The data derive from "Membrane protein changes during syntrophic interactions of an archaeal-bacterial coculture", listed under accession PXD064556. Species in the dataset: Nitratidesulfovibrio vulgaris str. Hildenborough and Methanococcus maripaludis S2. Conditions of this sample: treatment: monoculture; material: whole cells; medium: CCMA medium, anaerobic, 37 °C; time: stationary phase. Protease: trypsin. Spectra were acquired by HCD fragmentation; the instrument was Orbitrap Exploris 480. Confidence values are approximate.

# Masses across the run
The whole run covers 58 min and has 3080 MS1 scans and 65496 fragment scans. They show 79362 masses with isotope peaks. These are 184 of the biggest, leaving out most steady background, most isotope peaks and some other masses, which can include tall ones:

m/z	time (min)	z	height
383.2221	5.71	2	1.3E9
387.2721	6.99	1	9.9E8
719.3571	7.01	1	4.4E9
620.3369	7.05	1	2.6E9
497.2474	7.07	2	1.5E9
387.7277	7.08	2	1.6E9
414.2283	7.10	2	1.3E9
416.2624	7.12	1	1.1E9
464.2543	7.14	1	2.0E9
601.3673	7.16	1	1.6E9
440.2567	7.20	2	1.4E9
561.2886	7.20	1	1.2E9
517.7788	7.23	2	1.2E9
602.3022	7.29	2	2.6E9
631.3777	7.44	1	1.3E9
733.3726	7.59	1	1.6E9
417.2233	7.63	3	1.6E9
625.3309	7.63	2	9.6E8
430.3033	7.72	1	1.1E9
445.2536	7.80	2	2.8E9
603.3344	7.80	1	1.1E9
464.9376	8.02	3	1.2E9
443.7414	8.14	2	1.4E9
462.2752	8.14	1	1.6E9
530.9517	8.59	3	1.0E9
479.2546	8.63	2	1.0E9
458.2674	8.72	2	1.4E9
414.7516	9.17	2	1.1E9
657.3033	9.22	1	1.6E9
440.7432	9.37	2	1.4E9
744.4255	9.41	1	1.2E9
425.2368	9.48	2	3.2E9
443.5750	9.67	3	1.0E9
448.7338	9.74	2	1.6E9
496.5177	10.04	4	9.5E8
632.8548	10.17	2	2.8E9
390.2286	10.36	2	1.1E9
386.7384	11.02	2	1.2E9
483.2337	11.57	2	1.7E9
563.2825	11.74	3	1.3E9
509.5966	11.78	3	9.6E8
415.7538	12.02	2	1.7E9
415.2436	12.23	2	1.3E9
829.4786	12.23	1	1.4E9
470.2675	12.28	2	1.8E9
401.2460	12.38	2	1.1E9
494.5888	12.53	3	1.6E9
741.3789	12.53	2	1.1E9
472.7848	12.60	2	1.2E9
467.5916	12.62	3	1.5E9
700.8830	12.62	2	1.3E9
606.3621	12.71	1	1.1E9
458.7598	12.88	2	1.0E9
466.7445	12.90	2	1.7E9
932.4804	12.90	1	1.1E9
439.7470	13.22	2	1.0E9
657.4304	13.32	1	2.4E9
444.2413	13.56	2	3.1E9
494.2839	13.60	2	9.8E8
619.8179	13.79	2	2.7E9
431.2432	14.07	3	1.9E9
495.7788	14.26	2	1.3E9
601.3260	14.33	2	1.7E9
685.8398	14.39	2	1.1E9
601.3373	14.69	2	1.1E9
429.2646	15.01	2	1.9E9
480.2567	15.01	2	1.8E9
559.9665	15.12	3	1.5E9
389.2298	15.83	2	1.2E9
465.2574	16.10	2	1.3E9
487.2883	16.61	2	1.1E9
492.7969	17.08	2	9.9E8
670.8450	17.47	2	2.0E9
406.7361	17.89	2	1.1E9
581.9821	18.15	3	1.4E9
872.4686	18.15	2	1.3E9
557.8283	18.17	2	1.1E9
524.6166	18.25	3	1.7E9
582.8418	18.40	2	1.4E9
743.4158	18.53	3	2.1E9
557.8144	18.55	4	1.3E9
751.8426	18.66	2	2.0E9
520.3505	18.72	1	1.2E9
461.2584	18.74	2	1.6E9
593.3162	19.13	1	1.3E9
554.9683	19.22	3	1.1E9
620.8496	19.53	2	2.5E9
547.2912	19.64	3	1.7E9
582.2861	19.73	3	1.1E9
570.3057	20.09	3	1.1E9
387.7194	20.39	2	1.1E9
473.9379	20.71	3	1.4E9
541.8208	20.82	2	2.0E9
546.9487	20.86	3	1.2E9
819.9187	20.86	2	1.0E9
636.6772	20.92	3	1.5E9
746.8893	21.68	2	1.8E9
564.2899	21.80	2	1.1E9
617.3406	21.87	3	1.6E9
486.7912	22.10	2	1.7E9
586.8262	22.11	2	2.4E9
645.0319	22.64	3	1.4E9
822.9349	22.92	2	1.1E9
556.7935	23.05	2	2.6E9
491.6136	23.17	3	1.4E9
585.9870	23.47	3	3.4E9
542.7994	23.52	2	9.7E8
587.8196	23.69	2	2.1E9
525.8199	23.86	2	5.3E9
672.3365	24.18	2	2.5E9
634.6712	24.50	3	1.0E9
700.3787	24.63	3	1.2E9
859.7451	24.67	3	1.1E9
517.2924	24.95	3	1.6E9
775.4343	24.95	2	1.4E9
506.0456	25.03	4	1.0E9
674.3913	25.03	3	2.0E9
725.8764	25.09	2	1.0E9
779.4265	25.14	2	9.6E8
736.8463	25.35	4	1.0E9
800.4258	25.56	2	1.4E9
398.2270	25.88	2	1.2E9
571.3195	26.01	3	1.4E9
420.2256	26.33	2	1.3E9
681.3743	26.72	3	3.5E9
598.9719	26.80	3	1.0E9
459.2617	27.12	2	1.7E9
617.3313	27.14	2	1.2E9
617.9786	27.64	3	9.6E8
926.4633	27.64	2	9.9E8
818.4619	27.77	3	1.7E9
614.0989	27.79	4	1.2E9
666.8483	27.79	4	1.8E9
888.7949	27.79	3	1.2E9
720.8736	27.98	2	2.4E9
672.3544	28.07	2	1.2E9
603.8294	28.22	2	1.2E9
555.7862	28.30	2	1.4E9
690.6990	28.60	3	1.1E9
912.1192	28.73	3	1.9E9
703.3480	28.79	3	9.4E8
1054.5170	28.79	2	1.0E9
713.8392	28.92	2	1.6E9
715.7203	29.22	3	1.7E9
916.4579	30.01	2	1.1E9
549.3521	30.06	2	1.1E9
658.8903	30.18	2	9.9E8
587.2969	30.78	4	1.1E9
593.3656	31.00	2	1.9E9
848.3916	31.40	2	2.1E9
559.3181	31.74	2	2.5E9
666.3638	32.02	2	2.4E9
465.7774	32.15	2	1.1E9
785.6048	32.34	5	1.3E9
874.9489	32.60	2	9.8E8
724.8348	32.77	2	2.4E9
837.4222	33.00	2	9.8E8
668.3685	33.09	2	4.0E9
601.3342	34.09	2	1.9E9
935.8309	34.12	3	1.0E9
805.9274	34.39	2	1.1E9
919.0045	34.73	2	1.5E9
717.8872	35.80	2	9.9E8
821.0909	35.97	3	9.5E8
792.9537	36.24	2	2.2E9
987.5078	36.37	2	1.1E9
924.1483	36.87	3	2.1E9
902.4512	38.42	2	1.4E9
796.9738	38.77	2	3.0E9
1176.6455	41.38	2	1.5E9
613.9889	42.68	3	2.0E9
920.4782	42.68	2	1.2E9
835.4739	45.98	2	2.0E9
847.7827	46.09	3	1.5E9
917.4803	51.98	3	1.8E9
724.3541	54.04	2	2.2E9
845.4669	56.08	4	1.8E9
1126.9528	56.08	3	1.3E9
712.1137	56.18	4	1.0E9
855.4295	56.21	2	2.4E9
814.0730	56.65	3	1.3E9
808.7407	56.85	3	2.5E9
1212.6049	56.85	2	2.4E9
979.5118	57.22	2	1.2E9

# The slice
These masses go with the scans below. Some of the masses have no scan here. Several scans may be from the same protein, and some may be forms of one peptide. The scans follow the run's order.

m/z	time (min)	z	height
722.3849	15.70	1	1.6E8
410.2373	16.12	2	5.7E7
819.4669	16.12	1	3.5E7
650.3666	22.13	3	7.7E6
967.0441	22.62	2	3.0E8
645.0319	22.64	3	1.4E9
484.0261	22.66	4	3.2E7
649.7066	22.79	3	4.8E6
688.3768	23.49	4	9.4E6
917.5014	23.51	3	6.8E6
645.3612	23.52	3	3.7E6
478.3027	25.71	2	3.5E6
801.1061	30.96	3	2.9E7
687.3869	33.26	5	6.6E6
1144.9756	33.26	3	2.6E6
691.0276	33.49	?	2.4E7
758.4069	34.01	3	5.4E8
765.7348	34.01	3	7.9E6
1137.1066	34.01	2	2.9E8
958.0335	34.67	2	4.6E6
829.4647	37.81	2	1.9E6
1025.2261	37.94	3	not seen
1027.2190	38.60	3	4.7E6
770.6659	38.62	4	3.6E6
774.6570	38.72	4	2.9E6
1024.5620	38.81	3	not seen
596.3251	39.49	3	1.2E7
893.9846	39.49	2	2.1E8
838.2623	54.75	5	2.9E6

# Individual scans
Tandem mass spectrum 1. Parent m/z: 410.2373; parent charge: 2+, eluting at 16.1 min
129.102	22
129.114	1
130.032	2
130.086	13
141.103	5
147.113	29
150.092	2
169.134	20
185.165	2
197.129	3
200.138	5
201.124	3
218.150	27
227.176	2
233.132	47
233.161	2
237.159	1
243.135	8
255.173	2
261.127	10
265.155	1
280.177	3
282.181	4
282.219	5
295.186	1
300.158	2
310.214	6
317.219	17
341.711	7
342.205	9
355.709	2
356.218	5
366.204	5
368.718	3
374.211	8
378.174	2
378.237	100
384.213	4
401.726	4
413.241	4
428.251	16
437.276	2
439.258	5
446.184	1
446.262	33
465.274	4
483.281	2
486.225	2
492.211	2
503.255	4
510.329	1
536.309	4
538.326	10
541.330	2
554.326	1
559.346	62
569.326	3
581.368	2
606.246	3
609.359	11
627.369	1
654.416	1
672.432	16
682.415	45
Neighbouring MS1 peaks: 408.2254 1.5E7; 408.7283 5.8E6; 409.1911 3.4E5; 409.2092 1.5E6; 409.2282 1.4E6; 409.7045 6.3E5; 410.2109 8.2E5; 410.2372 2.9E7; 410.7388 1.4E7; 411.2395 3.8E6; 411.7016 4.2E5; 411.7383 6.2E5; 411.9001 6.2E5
Peaks accounted for: y1 +K (147.11), y2 +A (218.15), y3 +V (317.22), y4 +E (446.26), y5 +I (559.35), y5++ (280.18), y6 +L (672.43), b2 +M(ox)L (261.13), b3 +I (374.21), b4 +E (503.26), y1-H2O (129.10), y1-NH3 (130.09), y2-H2O (200.14), y2-NH3 (201.12), y4-H2O (428.25), y6-H2O (654.42), b2-CH4SO (197.13), b3-CH4SO (310.21), b4-CH4SO (439.26), b5-CH4SO (538.33), b6-CH4SO (609.36), a2 (233.13), parent-CH4SO++ (378.24), parent-NH3++ (401.73), internal-LI (227.18), internal-IE (243.14), internal-EVA (300.16), internal-IEV (342.21), internal-LIE (356.22), internal-IEVA (413.24)
Ranked matches:
1. M(ox)LIEVAK, probability 0.99

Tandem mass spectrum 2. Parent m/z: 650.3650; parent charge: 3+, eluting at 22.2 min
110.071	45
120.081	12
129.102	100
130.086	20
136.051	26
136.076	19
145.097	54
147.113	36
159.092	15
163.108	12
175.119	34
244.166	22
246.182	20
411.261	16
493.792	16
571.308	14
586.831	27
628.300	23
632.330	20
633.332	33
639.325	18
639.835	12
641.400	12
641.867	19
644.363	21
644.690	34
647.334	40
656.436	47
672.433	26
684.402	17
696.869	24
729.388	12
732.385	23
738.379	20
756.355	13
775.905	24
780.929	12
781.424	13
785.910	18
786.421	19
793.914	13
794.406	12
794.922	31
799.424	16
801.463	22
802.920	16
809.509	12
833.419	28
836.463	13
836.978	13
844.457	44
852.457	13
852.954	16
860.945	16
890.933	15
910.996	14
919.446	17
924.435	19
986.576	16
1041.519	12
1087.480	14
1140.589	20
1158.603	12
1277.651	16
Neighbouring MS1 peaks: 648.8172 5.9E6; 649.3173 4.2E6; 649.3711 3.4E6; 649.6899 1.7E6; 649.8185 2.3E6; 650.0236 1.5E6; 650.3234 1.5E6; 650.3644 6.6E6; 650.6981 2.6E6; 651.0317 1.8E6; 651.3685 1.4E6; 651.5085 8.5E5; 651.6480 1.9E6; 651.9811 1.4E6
Peaks accounted for: y1 +K (147.11), y2 +V (246.18), y6 (656.44), y16++ (911.00), b5 (571.31), b6 +L (684.40), b7 +D (799.42), b9 +QN (1041.52), b10 +V (1140.59), b11++ +H(ox) (647.33), b14++ +PTI (802.92), b15++ +V (852.46), y1-H2O (129.10), y1-NH3 (130.09), b7-H2O (781.42), b14-H2O++ (793.91), b14-NH3++ (794.41), parent-H2O+++ (644.36), parent-NH3+++ (644.69), internal-PTIV (411.26), Imm-H (110.07), b15++ iso1 (852.95)
Ranked matches:
1. KAEELLDQNVH(ox)PTIVVK, probability 0.65
2. KAEELLDQNVHP(ox)TIVVK, probability 0.05
The peaks do not settle the modification site.

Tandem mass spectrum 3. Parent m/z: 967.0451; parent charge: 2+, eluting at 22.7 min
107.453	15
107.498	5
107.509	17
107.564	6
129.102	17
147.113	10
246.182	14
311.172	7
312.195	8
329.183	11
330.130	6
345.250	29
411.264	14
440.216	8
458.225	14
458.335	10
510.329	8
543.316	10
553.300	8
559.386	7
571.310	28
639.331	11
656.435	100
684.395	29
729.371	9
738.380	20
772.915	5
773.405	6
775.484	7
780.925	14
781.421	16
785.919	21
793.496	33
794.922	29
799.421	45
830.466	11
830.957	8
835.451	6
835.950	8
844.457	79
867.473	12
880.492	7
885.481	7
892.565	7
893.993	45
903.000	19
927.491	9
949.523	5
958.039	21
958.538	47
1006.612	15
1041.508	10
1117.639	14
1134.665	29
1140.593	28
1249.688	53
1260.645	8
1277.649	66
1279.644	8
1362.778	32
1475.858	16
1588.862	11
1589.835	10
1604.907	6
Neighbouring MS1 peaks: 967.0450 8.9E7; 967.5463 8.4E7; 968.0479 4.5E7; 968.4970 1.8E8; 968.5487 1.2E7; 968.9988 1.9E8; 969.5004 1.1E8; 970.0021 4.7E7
Peaks accounted for: y1 +K (147.11), y2 +V (246.18), y3 +V (345.25), y4 +I (458.34), y5 +T (559.39), y6 +P (656.44), y7 +H (793.50), y8 +V (892.57), y9 +N (1006.61), y10 +Q (1134.67), y11 +D (1249.69), y12 +L (1362.78), y13 +L (1475.86), y14 +E (1604.91), y15++ +E (867.47), y16++ +A (903.00), b3 +KAE (329.18), b4 +E (458.23), b5 +L (571.31), b6 +L (684.40), b7 +D (799.42), b10 +QNV (1140.59), b11 +H (1277.65), b11++ (639.33), b13++ +PT (738.38), b14++ +I (794.92), b15++ +V (844.46), b16++ +V (893.99), y1-H2O (129.10), y7-H2O (775.48), y10-NH3 (1117.64), b3-H2O (311.17), b4-H2O (440.22), b5-H2O (553.30), b13-H2O++ (729.37), b14-H2O++ (785.92), b15-H2O++ (835.45), b15-NH3++ (835.95), b16-NH3++ (885.48), a5 (543.32), parent-H2O++ (958.04), parent-NH3++ (958.54), internal-PTI (312.20), internal-AEE (330.13), internal-PTIV (411.26), internal-PTIVV (510.33)
Ranked matches:
1. KAEELLDQNVHPTIVVK, probability 0.99

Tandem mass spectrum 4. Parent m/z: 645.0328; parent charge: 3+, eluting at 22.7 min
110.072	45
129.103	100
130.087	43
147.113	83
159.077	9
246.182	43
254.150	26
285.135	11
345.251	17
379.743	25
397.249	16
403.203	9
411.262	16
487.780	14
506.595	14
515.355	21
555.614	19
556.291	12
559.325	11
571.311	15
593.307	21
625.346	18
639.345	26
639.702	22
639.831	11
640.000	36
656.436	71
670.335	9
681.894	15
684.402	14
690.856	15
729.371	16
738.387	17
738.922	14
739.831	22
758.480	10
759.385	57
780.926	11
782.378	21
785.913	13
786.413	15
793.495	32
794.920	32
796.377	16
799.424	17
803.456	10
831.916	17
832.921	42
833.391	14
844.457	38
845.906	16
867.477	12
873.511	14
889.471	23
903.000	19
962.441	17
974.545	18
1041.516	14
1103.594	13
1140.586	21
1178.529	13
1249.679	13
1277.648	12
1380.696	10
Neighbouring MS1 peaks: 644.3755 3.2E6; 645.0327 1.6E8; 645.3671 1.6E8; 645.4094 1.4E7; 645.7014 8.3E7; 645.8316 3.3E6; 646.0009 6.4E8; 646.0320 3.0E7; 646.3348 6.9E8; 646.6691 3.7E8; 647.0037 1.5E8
Same neutral mass as scan 3, at another charge and at about the same time. The peaks in common include scan 3's y1, y2, y3, y6, y7, y11, y15++ and y16++.
Peaks accounted for: y1 +K (147.11), y2 +V (246.18), y3 +V (345.25), y6 +PTI (656.44), y7 +H (793.50), y7++ (397.25), y11 (1249.68), y11++ (625.35), y12++ +L (681.89), y15++ +EEL (867.48), y16++ +A (903.00), b5 (571.31), b6 +L (684.40), b7 +D (799.42), b9 +QN (1041.52), b10 +V (1140.59), b11 +H (1277.65), b13++ +PT (738.39), b14++ +I (794.92), b15++ +V (844.46), y1-H2O (129.10), y1-NH3 (130.09), y10-NH3++ (559.33), b13-H2O++ (729.37), b14-H2O++ (785.91), b14-NH3++ (786.41), parent-NH3+++ (639.35), internal-PTIV (411.26), Imm-H (110.07)
Ranked matches:
1. KAEELLDQNVHPTIVVK, probability 0.99

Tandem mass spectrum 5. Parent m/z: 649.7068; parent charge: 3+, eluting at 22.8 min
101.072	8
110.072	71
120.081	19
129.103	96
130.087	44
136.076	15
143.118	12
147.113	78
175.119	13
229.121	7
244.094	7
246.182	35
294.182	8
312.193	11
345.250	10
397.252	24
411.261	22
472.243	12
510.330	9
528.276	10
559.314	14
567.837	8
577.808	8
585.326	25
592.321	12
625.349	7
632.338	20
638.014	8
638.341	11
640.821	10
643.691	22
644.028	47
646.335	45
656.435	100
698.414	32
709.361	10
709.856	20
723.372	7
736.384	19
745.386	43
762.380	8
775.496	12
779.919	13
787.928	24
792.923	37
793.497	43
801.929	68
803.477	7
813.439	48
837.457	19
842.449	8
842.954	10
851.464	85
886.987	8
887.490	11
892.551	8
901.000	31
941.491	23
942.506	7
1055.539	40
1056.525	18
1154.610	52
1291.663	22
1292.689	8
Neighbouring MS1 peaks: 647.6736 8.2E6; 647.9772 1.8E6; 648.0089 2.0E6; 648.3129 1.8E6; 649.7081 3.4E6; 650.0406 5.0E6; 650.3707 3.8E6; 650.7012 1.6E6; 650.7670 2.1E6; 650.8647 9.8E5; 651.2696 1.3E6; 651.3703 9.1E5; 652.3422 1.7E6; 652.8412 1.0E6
Peaks accounted for: y1 +K (147.11), y2 +V (246.18), y3 +V (345.25), y6 +PTI (656.44), y7 +H (793.50), y7++ (397.25), y10++ +QNV (567.84), y11++ +D (625.35), b4 (472.24), b5 +L (585.33), b6 +L (698.41), b7 +D (813.44), b8 +Q (941.49), b9 +N (1055.54), b9++ (528.28), b10 +V (1154.61), b10++ (577.81), b11 +H (1291.66), b11++ (646.34), b13++ +PT (745.39), b14++ +I (801.93), b15++ +V (851.46), b16++ +V (901.00), y1-H2O (129.10), y1-NH3 (130.09), b13-H2O++ (736.38), b14-H2O++ (792.92), b15-NH3++ (842.95), parent-NH3+++ (644.03), internal-LD (229.12), internal-DQ (244.09), internal-PTI-H2O (294.18), internal-PTI (312.19), internal-PTIV (411.26), internal-PTIVV (510.33), Imm-Q (101.07), Imm-H (110.07)
Ranked matches:
1. K(me)AEELLDQNVHPTIVVK, probability 0.35
2. KAE(me)ELLDQNVHPTIVVK, probability 0.25
3. KAEE(me)LLDQNVHPTIVVK, probability 0.25
The peaks do not settle the modification site.

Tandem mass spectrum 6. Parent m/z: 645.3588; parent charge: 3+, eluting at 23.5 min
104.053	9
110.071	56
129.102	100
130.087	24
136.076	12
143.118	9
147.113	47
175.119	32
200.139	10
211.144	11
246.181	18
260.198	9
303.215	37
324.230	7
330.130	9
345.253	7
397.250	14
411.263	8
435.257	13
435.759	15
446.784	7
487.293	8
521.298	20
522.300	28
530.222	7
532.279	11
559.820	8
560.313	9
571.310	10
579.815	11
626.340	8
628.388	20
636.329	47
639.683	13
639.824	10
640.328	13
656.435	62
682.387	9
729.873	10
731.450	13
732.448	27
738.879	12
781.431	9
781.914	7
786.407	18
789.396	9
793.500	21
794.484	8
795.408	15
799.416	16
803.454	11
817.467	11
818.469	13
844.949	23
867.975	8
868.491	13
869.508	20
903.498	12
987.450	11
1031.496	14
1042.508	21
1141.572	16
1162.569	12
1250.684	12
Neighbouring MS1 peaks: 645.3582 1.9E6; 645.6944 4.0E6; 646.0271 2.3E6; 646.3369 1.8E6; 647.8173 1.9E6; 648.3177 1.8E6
Compared with scan 4, the neutral mass is about 0.98 Da heavier. Shared peaks include scan 4's b5, b7, y1, y2, y3, y6, y7 and y7++. Shifted by that mass, divided by the ion's charge: that scan's b9 to 1042.51, b10 to 1141.57, b13++ to 738.88, b14++ to 795.41, b15++ to 844.95.
Peaks accounted for: y1 +K (147.11), y2 +V (246.18), y3 +V (345.25), y6 +PTI (656.44), y7 +H (793.50), y7++ (397.25), y8++ +V (446.78), y11 +DQN(deam) (1250.68), y12++ +L (682.39), y14++ +EL (803.45), y15++ +E (867.98), y16++ +A (903.50), b2 +KA (200.14), b5 +EEL (571.31), b7 +LD (799.42), b9 +QN(deam) (1042.51), b10 +V (1141.57), b11++ +H (639.82), b13++ +PT (738.88), b14++ +I (795.41), b15++ +V (844.95), y1-H2O (129.10), y1-NH3 (130.09), y10-NH3++ (559.82), b13-H2O++ (729.87), b14-H2O++ (786.41), parent-NH3+++ (639.68), internal-AEE (330.13), internal-PTIV (411.26), Imm-H (110.07), b11++ iso1 (640.33)
Ranked matches:
1. KAEELLDQN(deam)VHPTIVVK, probability 0.70
2. KAEELLDQ(deam)NVHPTIVVK, probability 0.25
The peaks do not settle the modification site.

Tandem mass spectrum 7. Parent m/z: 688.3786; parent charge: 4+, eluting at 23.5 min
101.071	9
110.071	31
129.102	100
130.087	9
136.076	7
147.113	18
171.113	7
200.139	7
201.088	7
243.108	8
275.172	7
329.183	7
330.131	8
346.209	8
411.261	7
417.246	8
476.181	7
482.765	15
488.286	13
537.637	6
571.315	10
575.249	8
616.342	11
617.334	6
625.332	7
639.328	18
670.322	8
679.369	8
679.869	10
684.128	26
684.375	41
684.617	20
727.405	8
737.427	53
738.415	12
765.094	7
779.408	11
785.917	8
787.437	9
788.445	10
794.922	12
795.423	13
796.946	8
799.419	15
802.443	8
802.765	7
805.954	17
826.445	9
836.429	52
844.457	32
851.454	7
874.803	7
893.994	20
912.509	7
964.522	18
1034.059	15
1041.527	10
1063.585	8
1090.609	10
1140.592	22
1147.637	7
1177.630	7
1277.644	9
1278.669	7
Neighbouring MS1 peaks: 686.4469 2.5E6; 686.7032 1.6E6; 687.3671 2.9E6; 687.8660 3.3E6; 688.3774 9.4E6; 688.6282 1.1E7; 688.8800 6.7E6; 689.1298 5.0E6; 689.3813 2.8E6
Compared with scan 4, the neutral mass is about 817.41 Da heavier. Recurring here: that scan's b5, b7, b9, b10, b11, b14++, b15++ and y1. Shifted by that mass, divided by the ion's charge: that scan's y2 to 1063.59 (y10 here), y7++ to 805.95 (y15++ here), y11++ to 1034.06 (y19++ here), y12++ to 1090.61 (y20++ here).
Peaks accounted for: y1 +K (147.11), y2 +Q (275.17), y3 +A (346.21), y4 +A (417.25), y5 +A (488.29), y6 +Q (616.34), y7 +Y (779.41), y8 +G (836.43), y9 +K (964.52), y9++ (482.77), y10 +V (1063.59), y14++ (737.43), y15++ +H (805.95), y15+++ (537.64), y17++ +NV (912.51), y19++ +DQ (1034.06), y20++ +L (1090.61), y20+++ (727.41), y21+++ +L (765.09), y24+++ +AEE (874.80), b2 +KA (200.14), b3 +E (329.18), b5 +EL (571.32), b7 +LD (799.42), b9 +QN (1041.53), b10 +V (1140.59), b11 +H (1277.64), b11++ (639.33), b14++ +PTI (794.92), b15++ +V (844.46), b16++ +V (893.99), b22+++ (802.44), y1-H2O (129.10), y1-NH3 (130.09), y15-H2O++ (796.95), b14-H2O++ (785.92), parent-NH3++++ (684.13), internal-AE (201.09), internal-QN (243.11), internal-AEE (330.13), internal-PTIV (411.26), Imm-Q (101.07), Imm-H (110.07), Imm-Y (136.08), parent-NH3++++ iso1 (684.38), b14++ iso1 (795.42)
Ranked matches:
1. KAEELLDQNVHPTIVVKGYQAAAQK, probability 0.99

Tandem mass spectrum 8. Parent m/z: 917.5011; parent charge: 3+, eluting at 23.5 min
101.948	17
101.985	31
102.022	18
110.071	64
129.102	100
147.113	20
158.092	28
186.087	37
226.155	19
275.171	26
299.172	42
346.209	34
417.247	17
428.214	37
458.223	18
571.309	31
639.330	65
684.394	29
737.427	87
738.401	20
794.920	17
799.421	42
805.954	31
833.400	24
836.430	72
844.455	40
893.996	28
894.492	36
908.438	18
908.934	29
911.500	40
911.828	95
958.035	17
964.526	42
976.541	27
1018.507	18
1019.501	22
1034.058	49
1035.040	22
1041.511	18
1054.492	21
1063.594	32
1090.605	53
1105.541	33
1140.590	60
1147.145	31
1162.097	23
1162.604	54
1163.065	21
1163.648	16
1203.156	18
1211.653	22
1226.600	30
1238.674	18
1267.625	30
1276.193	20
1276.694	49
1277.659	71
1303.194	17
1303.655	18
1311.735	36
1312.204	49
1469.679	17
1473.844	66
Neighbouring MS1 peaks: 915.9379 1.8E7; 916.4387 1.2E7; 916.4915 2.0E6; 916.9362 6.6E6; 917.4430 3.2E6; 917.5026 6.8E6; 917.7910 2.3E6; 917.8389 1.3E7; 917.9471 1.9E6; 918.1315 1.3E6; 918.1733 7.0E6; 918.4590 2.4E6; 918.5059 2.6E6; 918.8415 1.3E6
Same neutral mass as scan 7, at another charge and at about the same time. The peaks in common include scan 7's y4, y8, y9, y10, y14++, y15++, y19++ and y20++.
Peaks accounted for: y1 +K (147.11), y2 +Q (275.17), y3 +A (346.21), y4 +A (417.25), y8 (836.43), y9 +K (964.53), y10 +V (1063.59), y14 (1473.84), y14++ (737.43), y15++ +H (805.95), y18++ +QNV (976.54), y19++ +D (1034.06), y20++ +L (1090.61), y21++ +L (1147.15), y22++ +E (1211.65), y23++ +E (1276.19), b4 (458.22), b5 +L (571.31), b6 +L (684.39), b7 +D (799.42), b9 +QN (1041.51), b10 +V (1140.59), b11 +H (1277.66), b11++ (639.33), b14++ +PTI (794.92), b15++ +V (844.46), b16++ +V (894.00), b17++ +K (958.04), b22++ (1203.16), b23++ +A (1238.67), y1-H2O (129.10), y24-NH3++ (1303.19), parent-H2O+++ (911.50), parent-NH3+++ (911.83), Imm-H (110.07), b16++ iso1 (894.49), y23++ iso1 (1276.69)
Ranked matches:
1. KAEELLDQNVHPTIVVKGYQAAAQK, probability 0.99

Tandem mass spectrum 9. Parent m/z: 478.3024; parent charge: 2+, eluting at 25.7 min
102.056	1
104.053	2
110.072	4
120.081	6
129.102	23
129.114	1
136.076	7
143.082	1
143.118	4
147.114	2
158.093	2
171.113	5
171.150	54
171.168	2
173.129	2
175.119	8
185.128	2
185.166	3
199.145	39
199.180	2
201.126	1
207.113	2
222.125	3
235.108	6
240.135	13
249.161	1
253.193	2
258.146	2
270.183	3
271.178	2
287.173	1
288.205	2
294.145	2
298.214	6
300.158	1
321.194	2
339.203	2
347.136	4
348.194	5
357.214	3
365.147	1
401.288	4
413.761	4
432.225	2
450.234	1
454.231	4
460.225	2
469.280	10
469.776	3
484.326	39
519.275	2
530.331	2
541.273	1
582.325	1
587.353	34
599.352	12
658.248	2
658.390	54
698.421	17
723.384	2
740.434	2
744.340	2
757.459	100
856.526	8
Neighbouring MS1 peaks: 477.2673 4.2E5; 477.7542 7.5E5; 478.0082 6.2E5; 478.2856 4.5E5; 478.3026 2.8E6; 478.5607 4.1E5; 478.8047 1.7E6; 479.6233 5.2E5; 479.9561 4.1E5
Peaks accounted for: y1 +R (175.12), y2 +L (288.21), y3 +L (401.29), y4 +E (530.33), y5 +G (587.35), y6 +A (658.39), y7 +V (757.46), y8 +V (856.53), b2 +VV (199.15), b3 +V (298.21), y1-NH3 (158.09), y2-NH3 (271.18), y7-NH3 (740.43), a2 (171.15), internal-VA-CO (143.12), internal-VA (171.11), internal-VVA (270.18), internal-GEL (300.16), Imm-E (102.06), Imm-R (129.11)
Ranked matches:
1. VVVAGELLR, probability 0.99

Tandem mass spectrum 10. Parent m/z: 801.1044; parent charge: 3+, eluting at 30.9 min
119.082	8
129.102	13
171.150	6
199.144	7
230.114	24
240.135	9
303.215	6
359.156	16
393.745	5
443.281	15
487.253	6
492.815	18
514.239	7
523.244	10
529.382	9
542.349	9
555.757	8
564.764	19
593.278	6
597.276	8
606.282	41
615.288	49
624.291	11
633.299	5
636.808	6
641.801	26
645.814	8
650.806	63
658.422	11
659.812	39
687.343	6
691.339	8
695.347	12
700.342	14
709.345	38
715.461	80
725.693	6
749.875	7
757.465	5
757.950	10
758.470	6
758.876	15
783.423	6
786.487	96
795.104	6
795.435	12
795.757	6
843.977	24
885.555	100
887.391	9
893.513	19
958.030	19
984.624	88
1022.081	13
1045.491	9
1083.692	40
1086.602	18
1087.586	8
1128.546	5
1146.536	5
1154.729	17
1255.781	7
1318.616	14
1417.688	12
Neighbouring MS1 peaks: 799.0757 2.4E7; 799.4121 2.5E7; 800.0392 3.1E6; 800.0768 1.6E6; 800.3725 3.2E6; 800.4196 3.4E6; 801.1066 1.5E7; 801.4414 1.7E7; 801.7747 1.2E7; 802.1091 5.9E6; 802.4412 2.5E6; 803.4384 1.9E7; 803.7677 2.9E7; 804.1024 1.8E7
Peaks accounted for: y2 +RK (303.22), y4 +LL (529.38), y5 +E (658.42), y7 +AG (786.49), y7++ (393.75), y8 +V (885.56), y8++ (443.28), y9 +V (984.62), y9++ (492.82), y10 +V (1083.69), y10++ (542.35), y11 +A (1154.73), y12 +T (1255.78), y15++ +GTT (757.95), y17++ +GD (843.98), y18++ +V (893.51), y19++ +E (958.03), y20++ +K (1022.08), y21++ +E (1086.60), b2 +TQ (230.11), b3 +E (359.16), b4 +K (487.25), b10 (1045.49), b10++ (523.24), b11 +T (1146.54), b12++ +T (624.29), b13 +A (1318.62), b13++ (659.81), b14 +V (1417.69), b14++ (709.35), b15++ +V (758.88), y1-H2O (129.10), b10-H2O++ (514.24), b11-H2O++ (564.76), b12-H2O++ (615.29), b13-H2O++ (650.81), b14-H2O++ (700.34), b15-H2O++ (749.88), parent-H2O+++ (795.10), parent-NH3+++ (795.44), internal-VV-CO (171.15), internal-VV (199.14)
Ranked matches:
1. TQEKEVGDGTTTAVVVAGELLRK, probability 0.99

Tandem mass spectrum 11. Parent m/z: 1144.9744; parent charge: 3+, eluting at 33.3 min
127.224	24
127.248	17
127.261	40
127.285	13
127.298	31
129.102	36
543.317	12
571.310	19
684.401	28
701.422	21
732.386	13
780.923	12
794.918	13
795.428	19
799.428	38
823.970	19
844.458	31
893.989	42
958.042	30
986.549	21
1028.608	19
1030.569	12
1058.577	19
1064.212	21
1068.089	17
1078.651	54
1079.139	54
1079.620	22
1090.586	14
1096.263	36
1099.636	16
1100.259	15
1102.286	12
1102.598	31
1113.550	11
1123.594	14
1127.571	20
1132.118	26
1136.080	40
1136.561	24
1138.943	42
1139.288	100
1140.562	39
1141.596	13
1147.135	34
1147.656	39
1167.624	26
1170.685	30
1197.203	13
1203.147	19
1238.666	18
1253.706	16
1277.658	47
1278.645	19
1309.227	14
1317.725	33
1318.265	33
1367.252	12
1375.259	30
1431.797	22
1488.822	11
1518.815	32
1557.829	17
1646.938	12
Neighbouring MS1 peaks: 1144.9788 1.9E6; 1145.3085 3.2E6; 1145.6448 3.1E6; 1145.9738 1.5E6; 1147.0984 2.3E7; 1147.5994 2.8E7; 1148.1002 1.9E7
Relative to scan 7, this peptide measures about 682.42 Da heavier. The peaks in common include that scan's b5, b7, b11, b14++, b15++ and b16++. Shifted by that mass, divided by the ion's charge: that scan's y3 to 1028.61 (y9 here), y5 to 1170.69 (y11 here), y8 to 1518.82 (y14 here), y9 to 1646.94 (y15 here), y9++ to 823.97 (y15++ here).
Peaks accounted for: y6 (701.42), y9 +AQK (1028.61), y10 +A (1099.64), y11 +A (1170.69), y14 +GYQ (1518.82), y15 +K (1646.94), y15++ (823.97), y21++ (1147.14), y23++ +NV (1253.71), y24++ +Q (1317.73), y25++ +D (1375.26), y26++ +L (1431.80), b5 (571.31), b6 +L (684.40), b7 +D (799.43), b11 (1277.66), b14++ +PTI (794.92), b15++ +V (844.46), b16++ +V (893.99), b17++ +K (958.04), b18++ +G (986.55), b19++ +Y (1068.09), b20++ +Q (1132.12), b21++ +A (1167.62), b22++ +A (1203.15), b23++ +A (1238.67), y1-H2O (129.10), y24-NH3++ (1309.23), b20-NH3++ (1123.59), a5 (543.32), parent-H2O+++ (1138.94), parent-NH3+++ (1139.29)
Ranked matches:
1. KAEELLDQNVHPTIVVKGYQAAAQKAQELLK, probability 0.99

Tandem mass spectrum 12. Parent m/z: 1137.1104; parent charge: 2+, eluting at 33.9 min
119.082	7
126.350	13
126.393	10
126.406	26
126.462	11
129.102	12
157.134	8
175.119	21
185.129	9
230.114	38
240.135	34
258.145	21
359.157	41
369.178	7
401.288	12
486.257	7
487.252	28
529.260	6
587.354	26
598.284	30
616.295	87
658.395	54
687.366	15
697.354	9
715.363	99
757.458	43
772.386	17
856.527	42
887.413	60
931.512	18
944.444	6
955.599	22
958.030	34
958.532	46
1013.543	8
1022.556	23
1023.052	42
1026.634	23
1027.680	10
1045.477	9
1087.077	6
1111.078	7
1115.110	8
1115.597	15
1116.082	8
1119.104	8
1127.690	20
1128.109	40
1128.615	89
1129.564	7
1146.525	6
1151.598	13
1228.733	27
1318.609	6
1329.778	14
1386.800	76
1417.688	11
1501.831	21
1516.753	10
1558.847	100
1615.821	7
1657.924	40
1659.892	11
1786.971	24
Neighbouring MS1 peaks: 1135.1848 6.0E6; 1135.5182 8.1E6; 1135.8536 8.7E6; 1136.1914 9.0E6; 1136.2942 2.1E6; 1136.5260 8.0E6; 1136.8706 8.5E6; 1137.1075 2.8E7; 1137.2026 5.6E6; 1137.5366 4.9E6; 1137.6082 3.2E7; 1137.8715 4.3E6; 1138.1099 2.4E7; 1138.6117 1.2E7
Relative to scan 10, the neutral mass is about 128.09 Da lighter. Recurring here: that scan's b2, b3, b4, b10, b11, b13 and b14. Moved by the same mass: scan 10's y4 to 401.29 (y3 here), y7 to 658.40 (y6 here), y8 to 757.46 (y7 here), y9 to 856.53 (y8 here), y10 to 955.60 (y9 here).
Peaks accounted for: y1 +R (175.12), y3 +LL (401.29), y5 +GE (587.35), y6 +A (658.40), y7 +V (757.46), y8 +V (856.53), y9 +V (955.60), y10 +A (1026.63), y11 +T (1127.69), y12 +T (1228.73), y13 +T (1329.78), y14 +G (1386.80), y15 +D (1501.83), y16 +G (1558.85), y17 +V (1657.92), y18 +E (1786.97), y19++ +K (958.03), y20++ +E (1022.56), b2 +TQ (230.11), b3 +E (359.16), b4 +K (487.25), b5 +E (616.30), b6 +V (715.36), b7 +G (772.39), b8 +D (887.41), b9 +G (944.44), b10 +T (1045.48), b11 +T (1146.53), b13 +TA (1318.61), b14 +V (1417.69), b15 +V (1516.75), b16 +V (1615.82), y20-H2O++ (1013.54), b5-H2O (598.28), b6-H2O (697.35), a6 (687.37), parent-H2O++ (1128.11), internal-EK-H2O (240.14), internal-EK (258.15), internal-EKEV (486.26), y19++ iso1 (958.53), y20++ iso1 (1023.05), parent-H2O++ iso1 (1128.62)
Ranked matches:
1. TQEKEVGDGTTTAVVVAGELLR, probability 0.99

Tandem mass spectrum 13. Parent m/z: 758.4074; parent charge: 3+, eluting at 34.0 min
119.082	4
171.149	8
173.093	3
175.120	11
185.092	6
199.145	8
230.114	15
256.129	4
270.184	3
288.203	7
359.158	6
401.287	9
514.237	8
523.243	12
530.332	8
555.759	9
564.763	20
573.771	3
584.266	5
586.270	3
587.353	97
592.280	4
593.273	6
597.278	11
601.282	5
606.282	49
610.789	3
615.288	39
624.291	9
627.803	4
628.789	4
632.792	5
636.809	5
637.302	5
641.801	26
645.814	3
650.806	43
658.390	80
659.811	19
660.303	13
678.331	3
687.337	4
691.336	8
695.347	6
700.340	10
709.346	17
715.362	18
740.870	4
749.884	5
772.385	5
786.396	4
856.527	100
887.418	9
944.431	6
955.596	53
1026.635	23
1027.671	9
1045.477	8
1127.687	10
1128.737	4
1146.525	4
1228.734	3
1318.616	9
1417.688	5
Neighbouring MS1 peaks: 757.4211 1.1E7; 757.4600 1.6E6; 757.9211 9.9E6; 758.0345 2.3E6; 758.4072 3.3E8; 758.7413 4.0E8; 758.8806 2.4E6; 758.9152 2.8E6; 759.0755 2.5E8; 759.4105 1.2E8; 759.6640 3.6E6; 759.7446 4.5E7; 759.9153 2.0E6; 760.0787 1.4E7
Same neutral mass as scan 12, in a different charge state and at about the same time. The peaks in common include that scan's y3, y5, y6, y8, y9, y10, y11 and y12.
Peaks accounted for: y1 +R (175.12), y2 +L (288.20), y3 +L (401.29), y4 +E (530.33), y5 +G (587.35), y6 +A (658.39), y8 +VV (856.53), y9 +V (955.60), y10 +A (1026.64), y11 +T (1127.69), y12 +T (1228.73), b2 +TQ (230.11), b3 +E (359.16), b6 +KEV (715.36), b7 +G (772.39), b8 +D (887.42), b9 +G (944.43), b10 +T (1045.48), b10++ (523.24), b11 +T (1146.53), b11++ (573.77), b12++ +T (624.29), b13 +A (1318.62), b13++ (659.81), b14 +V (1417.69), b14++ (709.35), b10-H2O++ (514.24), b11-H2O++ (564.76), b12-H2O++ (615.29), b13-H2O++ (650.81), b14-H2O++ (700.34), internal-VV-CO (171.15), internal-TA (173.09), internal-VV (199.15), internal-AVV (270.18)
Ranked matches:
1. TQEKEVGDGTTTAVVVAGELLR, probability 0.99

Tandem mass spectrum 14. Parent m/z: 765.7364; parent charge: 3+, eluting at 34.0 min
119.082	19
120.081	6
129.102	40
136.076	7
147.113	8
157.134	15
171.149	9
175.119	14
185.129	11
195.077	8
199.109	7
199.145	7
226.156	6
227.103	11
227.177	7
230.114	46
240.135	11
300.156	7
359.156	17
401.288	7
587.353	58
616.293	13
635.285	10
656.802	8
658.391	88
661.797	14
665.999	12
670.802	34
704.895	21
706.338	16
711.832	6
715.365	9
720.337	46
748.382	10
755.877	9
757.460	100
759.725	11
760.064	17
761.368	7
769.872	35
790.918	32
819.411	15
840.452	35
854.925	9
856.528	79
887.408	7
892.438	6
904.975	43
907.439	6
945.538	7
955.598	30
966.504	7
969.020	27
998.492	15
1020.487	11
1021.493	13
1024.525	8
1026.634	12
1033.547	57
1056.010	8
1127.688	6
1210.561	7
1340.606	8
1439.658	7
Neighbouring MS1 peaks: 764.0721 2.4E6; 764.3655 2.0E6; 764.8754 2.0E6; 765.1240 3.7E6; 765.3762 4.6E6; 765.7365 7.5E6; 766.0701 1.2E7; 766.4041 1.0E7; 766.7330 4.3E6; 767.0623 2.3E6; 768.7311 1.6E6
Peaks accounted for: none made
Ranked matches: none found

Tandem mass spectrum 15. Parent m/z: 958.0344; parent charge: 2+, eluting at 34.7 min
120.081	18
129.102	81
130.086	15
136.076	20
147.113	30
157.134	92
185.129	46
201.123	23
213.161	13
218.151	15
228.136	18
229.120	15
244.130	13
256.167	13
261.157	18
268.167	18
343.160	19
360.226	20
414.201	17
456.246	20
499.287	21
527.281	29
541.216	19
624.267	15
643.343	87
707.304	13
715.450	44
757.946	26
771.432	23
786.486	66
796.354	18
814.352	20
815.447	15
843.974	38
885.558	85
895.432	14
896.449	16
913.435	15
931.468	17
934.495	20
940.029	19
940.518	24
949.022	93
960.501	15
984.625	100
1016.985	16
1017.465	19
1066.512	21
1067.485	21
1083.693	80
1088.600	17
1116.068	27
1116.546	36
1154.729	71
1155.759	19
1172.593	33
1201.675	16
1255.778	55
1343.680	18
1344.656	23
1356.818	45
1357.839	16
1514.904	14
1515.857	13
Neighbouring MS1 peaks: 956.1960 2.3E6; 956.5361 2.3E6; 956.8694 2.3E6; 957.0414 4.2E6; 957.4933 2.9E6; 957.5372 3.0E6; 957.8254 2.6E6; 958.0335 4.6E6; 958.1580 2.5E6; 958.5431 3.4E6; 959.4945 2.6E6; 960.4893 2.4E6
Relative to scan 10, this peptide measures about 486.24 Da lighter. Shared peaks include scan 10's y7, y8, y9, y10, y11, y12, y15++ and y17++.
Peaks accounted for: y1 +K (147.11), y6 (715.45), y7 +A (786.49), y8 +V (885.56), y9 +V (984.63), y10 +V (1083.69), y11 +A (1154.73), y12 +T (1255.78), y13 +T (1356.82), y15 +GT (1514.90), y15++ (757.95), y17++ +GD (843.97), b2 +EV (229.12), y1-H2O (129.10), y1-NH3 (130.09), b9-H2O (814.35), b10-H2O (913.44), a2 (201.12), parent-H2O++ (949.02), internal-VAG (228.14)
Ranked matches:
1. EVGDGTTTAVVVAGELLRK, probability 0.99
Likely interfering peptide: AIADGVIVVDKTMSSGFNMYKPADVNK (3+, m/z 957.49): b2 (185.13), b3 (256.17), y2 (261.16), y3 (360.23), b6 (527.28), y6 (643.34)

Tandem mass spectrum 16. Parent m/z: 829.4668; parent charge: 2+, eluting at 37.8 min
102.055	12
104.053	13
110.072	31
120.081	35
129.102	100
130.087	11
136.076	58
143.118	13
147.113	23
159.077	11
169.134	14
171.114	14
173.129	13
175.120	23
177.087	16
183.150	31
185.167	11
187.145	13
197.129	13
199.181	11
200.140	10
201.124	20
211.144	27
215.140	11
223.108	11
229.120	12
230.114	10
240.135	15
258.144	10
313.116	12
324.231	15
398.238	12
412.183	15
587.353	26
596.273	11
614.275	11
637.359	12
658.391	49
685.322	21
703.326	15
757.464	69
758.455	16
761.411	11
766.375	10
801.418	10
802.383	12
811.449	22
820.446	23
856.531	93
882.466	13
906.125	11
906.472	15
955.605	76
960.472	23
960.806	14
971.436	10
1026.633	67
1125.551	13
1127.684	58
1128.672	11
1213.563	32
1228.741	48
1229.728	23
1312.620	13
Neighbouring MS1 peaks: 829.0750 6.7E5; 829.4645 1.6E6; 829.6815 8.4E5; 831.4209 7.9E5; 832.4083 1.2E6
Compared with scan 13, this peptide measures about 615.28 Da lighter. The peaks in common include scan 13's y1, y5, y6, y8, y9, y10, y11 and y12. Shifted by that mass: scan 13's b13 to 703.33 (b8 here).
Peaks accounted for: y1 +R (175.12), y5 (587.35), y6 +A (658.39), y7 +V (757.46), y8 +V (856.53), y9 +V (955.61), y10 +A (1026.63), y11 +T (1127.68), y12 +T (1228.74), b8 (703.33), b5-H2O (412.18), b7-H2O (614.28), b8-H2O (685.32), a2 (129.10), internal-AV-CO (143.12), internal-GT (159.08), internal-AV (171.11), Imm-E (102.06)
Ranked matches:
1. VGDGTTTAVVVAGELLR, probability 0.99

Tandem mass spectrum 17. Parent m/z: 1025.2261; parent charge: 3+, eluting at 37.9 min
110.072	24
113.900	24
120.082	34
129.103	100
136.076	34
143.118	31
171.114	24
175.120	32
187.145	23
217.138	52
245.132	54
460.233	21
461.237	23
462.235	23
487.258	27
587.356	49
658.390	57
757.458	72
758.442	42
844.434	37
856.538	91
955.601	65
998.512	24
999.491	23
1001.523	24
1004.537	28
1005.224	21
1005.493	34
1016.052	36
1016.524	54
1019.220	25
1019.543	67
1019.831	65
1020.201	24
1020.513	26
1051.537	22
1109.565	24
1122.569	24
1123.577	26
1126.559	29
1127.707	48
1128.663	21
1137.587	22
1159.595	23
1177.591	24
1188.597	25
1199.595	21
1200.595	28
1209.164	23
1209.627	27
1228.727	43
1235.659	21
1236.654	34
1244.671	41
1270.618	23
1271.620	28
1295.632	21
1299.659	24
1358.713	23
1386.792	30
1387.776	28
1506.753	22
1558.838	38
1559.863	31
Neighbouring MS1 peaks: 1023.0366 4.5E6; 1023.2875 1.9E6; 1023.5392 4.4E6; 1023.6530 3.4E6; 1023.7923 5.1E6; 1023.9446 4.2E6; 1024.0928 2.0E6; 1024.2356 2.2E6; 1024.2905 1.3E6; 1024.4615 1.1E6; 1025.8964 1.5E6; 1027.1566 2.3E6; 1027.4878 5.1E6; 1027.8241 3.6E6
Compared with scan 12, the neutral mass is about 800.45 Da heavier. The peaks in common include scan 12's y5, y6, y7, y8, y9, y12, y14 and y16. Moved by the same mass: that scan's b3 to 1159.60 (b10 here).
Peaks accounted for: y1 +R (175.12), y5 (587.36), y6 +A (658.39), y7 +V (757.46), y8 +V (856.54), y9 +V (955.60), y12 +TTA (1228.73), y14 +GT (1386.79), y16 +GD (1558.84), y24++ (1236.65), b10 (1159.60), b15++ (844.43), b21++ (1109.57), b20-NH3++ (1051.54), b24-NH3++ (1235.66), parent-H2O+++ (1019.22), parent-NH3+++ (1019.54)
Ranked matches:
1. M(ox)LIEVAKTQEKEVGDGTTTAVVVAGELLR, probability 0.90

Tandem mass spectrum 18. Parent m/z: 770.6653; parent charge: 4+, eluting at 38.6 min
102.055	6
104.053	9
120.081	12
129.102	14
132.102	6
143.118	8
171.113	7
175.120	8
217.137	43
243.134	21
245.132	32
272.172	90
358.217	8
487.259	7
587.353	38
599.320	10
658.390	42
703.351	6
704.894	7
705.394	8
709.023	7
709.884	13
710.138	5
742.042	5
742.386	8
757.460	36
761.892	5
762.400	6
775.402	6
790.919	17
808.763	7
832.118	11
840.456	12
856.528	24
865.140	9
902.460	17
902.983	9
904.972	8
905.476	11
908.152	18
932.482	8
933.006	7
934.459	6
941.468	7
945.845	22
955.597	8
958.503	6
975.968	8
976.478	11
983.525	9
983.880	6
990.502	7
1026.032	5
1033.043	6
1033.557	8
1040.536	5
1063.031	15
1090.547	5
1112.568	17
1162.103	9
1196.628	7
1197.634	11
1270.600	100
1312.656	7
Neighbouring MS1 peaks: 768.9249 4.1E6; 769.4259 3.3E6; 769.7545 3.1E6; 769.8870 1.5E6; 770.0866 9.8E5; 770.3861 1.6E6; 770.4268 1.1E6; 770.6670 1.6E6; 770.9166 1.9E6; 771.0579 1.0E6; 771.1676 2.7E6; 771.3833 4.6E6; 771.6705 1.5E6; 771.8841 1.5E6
Compared with scan 17, the neutral mass is about 5.98 Da heavier. The peaks in common include scan 17's y1, y5, y6, y7, y8 and y9. Moved by the same mass, divided by the ion's charge: scan 17's b21++ to 1112.57.
Peaks accounted for: y1 +R (175.12), y5 (587.35), y6 +A (658.39), y7 +V (757.46), y8 +V (856.53), y9 +V (955.60), y15++ (762.40), y16++ +G (790.92), y17++ +V (840.46), y18++ +E (904.97), y24+++ (832.12), y25+++ +V (865.14), y26+++ +E (908.15), y27+++ +I (945.85), b2 +ML (245.13), b3 +I (358.22), b4 +E (487.26), b20++ (1063.03), b20+++ (709.02), b21++ +V (1112.57), b21+++ (742.04), b22++ +V (1162.10), a2 (217.14), internal-VA-CO (143.12), internal-VA (171.11), internal-IE (243.13), Imm-E (102.06), Imm-M (104.05), y18++ iso1 (905.48)
Ranked matches:
1. MLIEVAKTQEKEVGDGTTTAVVVAGELLR + a sodium ion in place of a proton (+21.982 Da) (site open), probability 0.90

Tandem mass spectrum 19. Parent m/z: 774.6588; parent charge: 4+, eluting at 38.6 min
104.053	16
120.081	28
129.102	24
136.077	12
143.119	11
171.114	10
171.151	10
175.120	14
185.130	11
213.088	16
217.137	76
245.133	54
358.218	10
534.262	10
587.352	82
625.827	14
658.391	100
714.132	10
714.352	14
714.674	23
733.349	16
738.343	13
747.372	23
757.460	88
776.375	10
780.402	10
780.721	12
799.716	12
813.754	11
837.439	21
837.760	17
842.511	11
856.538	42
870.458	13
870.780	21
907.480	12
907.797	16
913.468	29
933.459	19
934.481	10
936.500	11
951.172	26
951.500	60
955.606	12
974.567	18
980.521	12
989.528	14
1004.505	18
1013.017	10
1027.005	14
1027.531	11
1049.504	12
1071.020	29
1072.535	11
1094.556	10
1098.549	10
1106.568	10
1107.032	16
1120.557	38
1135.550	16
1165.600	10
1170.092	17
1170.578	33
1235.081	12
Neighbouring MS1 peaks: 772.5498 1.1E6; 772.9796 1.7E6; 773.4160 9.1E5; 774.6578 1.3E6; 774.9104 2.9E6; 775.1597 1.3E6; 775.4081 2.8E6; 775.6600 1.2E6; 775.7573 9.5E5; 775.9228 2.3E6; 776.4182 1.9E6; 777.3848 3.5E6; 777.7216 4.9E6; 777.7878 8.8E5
Peaks accounted for: y1 +R (175.12), y5 (587.35), y6 +A (658.39), y7 +V (757.46), y8 +V (856.54), y9 +V (955.61), y23+++ (813.75), y24+++ +A (837.44), y25+++ +V (870.46), y26+++ +E (913.47), y27+++ +I (951.17), b2 +ML (245.13), b3 +I (358.22), b20++ (1071.02), b20+++ (714.35), b21++ +V (1120.56), b21+++ (747.37), b22++ +V (1170.09), b22+++ (780.40), b19-NH3++ (1027.01), a2 (217.14), internal-VA-CO (143.12), internal-VA (171.11), Imm-M (104.05), y27+++ iso1 (951.50)
Ranked matches:
1. MLIEVAKTQEKEVGDGTTTAVVVAGELLR with a calcium ion in place of two protons (+37.947 Da); the site is not settled, probability 0.40

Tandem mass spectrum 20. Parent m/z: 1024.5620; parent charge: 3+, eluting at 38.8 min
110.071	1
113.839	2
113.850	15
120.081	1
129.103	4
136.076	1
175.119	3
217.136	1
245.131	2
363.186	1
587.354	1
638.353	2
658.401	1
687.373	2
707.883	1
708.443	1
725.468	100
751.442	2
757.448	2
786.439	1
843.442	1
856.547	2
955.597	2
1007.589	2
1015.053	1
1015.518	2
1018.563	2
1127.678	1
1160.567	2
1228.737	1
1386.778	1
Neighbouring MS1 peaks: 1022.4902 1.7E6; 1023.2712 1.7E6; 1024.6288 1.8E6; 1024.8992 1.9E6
Peaks accounted for: none made
Ranked matches: unknown

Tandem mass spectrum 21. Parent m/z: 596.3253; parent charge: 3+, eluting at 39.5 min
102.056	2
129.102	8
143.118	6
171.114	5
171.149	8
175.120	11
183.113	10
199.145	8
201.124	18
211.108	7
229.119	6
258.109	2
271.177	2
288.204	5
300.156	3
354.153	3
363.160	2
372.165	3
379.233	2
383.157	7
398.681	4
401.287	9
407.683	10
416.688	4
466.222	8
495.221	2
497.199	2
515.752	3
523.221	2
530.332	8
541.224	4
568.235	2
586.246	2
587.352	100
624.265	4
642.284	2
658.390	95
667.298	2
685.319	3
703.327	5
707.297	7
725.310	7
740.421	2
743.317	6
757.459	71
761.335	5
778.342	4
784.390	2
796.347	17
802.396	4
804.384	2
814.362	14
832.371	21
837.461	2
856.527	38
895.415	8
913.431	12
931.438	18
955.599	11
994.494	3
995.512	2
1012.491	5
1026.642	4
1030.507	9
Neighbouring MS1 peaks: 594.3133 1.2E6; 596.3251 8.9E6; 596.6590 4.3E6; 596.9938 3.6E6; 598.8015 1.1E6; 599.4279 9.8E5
Against scan 15, this peptide measures about 128.10 Da lighter. The peaks in common include scan 15's b2. Moved by the same mass: that scan's y6 to 587.35 (y5 here), y7 to 658.39 (y6 here), y8 to 757.46 (y7 here), y9 to 856.53 (y8 here), y10 to 955.60 (y9 here).
Peaks accounted for: y1 +R (175.12), y2 +L (288.20), y3 +L (401.29), y4 +E (530.33), y5 +G (587.35), y6 +A (658.39), y7 +V (757.46), y7++ (379.23), y8 +V (856.53), y9 +V (955.60), y10 +A (1026.64), b2 +EV (229.12), b8 (761.34), b9 +A (832.37), b10 +V (931.44), b11 +V (1030.51), y2-NH3 (271.18), b2-H2O (211.11), b4-H2O (383.16), b6-H2O (541.22), b8-H2O (743.32), b9-H2O (814.36), b10-H2O (913.43), b11-H2O (1012.49), a1 (102.06), a2 (201.12), internal-AV-CO (143.12), internal-AV (171.11), internal-VV-CO (171.15), internal-VV (199.15), internal-AGE (258.11), internal-GEL (300.16)
Ranked matches:
1. EVGDGTTTAVVVAGELLR, probability 0.99

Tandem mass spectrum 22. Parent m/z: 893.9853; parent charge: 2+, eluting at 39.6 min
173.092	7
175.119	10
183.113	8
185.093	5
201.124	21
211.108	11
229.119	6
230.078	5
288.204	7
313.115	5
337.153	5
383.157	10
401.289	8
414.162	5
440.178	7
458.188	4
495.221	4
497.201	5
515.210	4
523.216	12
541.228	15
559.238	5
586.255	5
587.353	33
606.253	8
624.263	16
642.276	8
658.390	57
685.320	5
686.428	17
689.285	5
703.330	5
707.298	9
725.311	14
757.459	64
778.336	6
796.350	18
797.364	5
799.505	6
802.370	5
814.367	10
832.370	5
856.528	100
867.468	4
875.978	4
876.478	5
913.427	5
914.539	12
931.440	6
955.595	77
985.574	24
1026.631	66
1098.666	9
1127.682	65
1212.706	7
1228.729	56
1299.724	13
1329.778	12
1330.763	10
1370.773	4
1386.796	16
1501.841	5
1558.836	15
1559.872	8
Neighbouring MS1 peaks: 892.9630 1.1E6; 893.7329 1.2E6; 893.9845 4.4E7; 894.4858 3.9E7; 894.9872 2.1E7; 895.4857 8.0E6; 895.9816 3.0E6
The same neutral mass as scan 21, in a different charge state and at about the same time. The peaks in common include that scan's y2, y3, y5, y6, y7, y8, y9 and y10.
Peaks accounted for: y1 +R (175.12), y2 +L (288.20), y3 +L (401.29), y5 +GE (587.35), y6 +A (658.39), y7 +V (757.46), y8 +V (856.53), y9 +V (955.60), y10 +A (1026.63), y11 +T (1127.68), y12 +T (1228.73), y13 +T (1329.78), y14 +G (1386.80), y16 +GD (1558.84), b2 +EV (229.12), b5 +GDG (458.19), b6 +T (559.24), b9 +TTA (832.37), b10 +V (931.44), b2-H2O (211.11), b4-H2O (383.16), b5-H2O (440.18), b6-H2O (541.23), b7-H2O (642.28), b9-H2O (814.37), b10-H2O (913.43), a2 (201.12), internal-GDG (230.08)
Ranked matches:
1. EVGDGTTTAVVVAGELLR, probability 0.99
Likely interfering peptide: TAEDASNLADIGLEVIR (2+, m/z 893.97): b2 (173.09), y7 (799.51), y9 (985.57), y11 (1212.71), y12 (1299.72), y13 (1370.77)

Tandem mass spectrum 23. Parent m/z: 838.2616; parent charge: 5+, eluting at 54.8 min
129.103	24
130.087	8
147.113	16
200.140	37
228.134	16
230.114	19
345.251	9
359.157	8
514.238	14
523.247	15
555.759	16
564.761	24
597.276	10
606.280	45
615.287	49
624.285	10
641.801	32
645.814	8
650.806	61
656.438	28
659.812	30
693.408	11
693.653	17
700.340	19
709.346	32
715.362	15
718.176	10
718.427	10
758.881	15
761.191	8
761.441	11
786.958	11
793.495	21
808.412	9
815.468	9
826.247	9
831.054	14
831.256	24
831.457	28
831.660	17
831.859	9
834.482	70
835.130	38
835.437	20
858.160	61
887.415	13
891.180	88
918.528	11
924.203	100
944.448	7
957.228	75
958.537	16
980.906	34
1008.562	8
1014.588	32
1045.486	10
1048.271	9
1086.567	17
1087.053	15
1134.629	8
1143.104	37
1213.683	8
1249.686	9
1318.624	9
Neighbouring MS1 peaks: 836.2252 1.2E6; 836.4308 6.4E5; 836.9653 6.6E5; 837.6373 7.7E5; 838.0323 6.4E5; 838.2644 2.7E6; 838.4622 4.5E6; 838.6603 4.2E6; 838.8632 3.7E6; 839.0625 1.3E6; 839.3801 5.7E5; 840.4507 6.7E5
Relative to scan 10, this peptide measures about 1785.98 Da heavier. Recurring here: that scan's b2, b3, b10, b10++, b13, b13++, b14++ and b15++.
Peaks accounted for: y1 +K (147.11), y3 +VV (345.25), y6 +PTI (656.44), y7 +H (793.50), y11 (1249.69), y21+++ (815.47), y22+++ +G (834.48), y23+++ +A (858.16), y24+++ +V (891.18), y25+++ +V (924.20), y26+++ +V (957.23), y27+++ +A (980.91), y28+++ +T (1014.59), y29+++ +T (1048.27), b2 +TQ (230.11), b3 +E (359.16), b6 +KEV (715.36), b8 +GD (887.42), b10 +GT (1045.49), b10++ (523.25), b13 +TTA (1318.62), b13++ (659.81), b14++ +V (709.35), b15++ +V (758.88), b16++ +V (808.41), y1-H2O (129.10), y1-NH3 (130.09), y17-NH3++ (958.54), y21-H2O++ (1213.68), b10-H2O++ (514.24), b11-H2O++ (564.76), b12-H2O++ (615.29), b13-H2O++ (650.81), b14-H2O++ (700.34), internal-KA (200.14), internal-VAG (228.13)
Ranked matches:
1. TQEKEVGDGTTTAVVVAGELLRKAEELLDQNVHPTIVVK, probability 0.99

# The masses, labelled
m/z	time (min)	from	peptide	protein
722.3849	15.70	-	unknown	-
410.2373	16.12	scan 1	M(ox)LIEVAK	groL
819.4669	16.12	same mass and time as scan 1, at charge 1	M(ox)LIEVAK	groL
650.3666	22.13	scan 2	KAEELLDQNVH(ox)PTIVVK (uncertain)	groL, if the peptide is right
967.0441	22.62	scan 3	KAEELLDQNVHPTIVVK	groL
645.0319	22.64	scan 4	KAEELLDQNVHPTIVVK	groL
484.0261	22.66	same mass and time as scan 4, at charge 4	KAEELLDQNVHPTIVVK	groL
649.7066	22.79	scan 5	K(me)AEELLDQNVHPTIVVK (site uncertain)	groL
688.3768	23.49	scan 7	KAEELLDQNVHPTIVVKGYQAAAQK	groL
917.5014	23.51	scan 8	KAEELLDQNVHPTIVVKGYQAAAQK	groL
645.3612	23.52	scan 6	KAEELLDQN(deam)VHPTIVVK (site uncertain)	groL
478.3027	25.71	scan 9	VVVAGELLR	groL
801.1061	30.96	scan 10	TQEKEVGDGTTTAVVVAGELLRK	groL
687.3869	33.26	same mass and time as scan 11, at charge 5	KAEELLDQNVHPTIVVKGYQAAAQKAQELLK	groL
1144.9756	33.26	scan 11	KAEELLDQNVHPTIVVKGYQAAAQKAQELLK	groL
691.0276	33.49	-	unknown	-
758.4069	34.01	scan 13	TQEKEVGDGTTTAVVVAGELLR	groL
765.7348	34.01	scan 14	unknown	-
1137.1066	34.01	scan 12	TQEKEVGDGTTTAVVVAGELLR	groL
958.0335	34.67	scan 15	EVGDGTTTAVVVAGELLRK	groL
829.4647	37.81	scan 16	VGDGTTTAVVVAGELLR	groL
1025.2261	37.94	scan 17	M(ox)LIEVAKTQEKEVGDGTTTAVVVAGELLR	groL
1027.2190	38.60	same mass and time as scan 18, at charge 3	MLIEVAKTQEKEVGDGTTTAVVVAGELLR + a sodium ion in place of a proton (+21.982 Da) (site open)	groL
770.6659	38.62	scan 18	MLIEVAKTQEKEVGDGTTTAVVVAGELLR with a sodium ion in place of a proton (+21.982 Da) (unlocalised)	groL
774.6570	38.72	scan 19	MLIEVAKTQEKEVGDGTTTAVVVAGELLR and a calcium ion in place of two protons (+37.947 Da), position not fixed by the fragments (only a guess)	groL, if the peptide is right
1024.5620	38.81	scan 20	unknown	-
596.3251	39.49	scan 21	EVGDGTTTAVVVAGELLR	groL
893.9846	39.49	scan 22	EVGDGTTTAVVVAGELLR	groL
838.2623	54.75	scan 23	TQEKEVGDGTTTAVVVAGELLRKAEELLDQNVHPTIVVK	groL

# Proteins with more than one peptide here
- Scans 1, 3, 4, 5, 6, 7, 8, 9, 10, 11, 12, 13, 15, 16, 17, 18, 21, 22 and 23: 12 peptides of Thermosome subunit (groL, A0A2L1CBG1). These scans cover residues 77-136 of its 543 residues. Scans 2 and 19 may belong here too.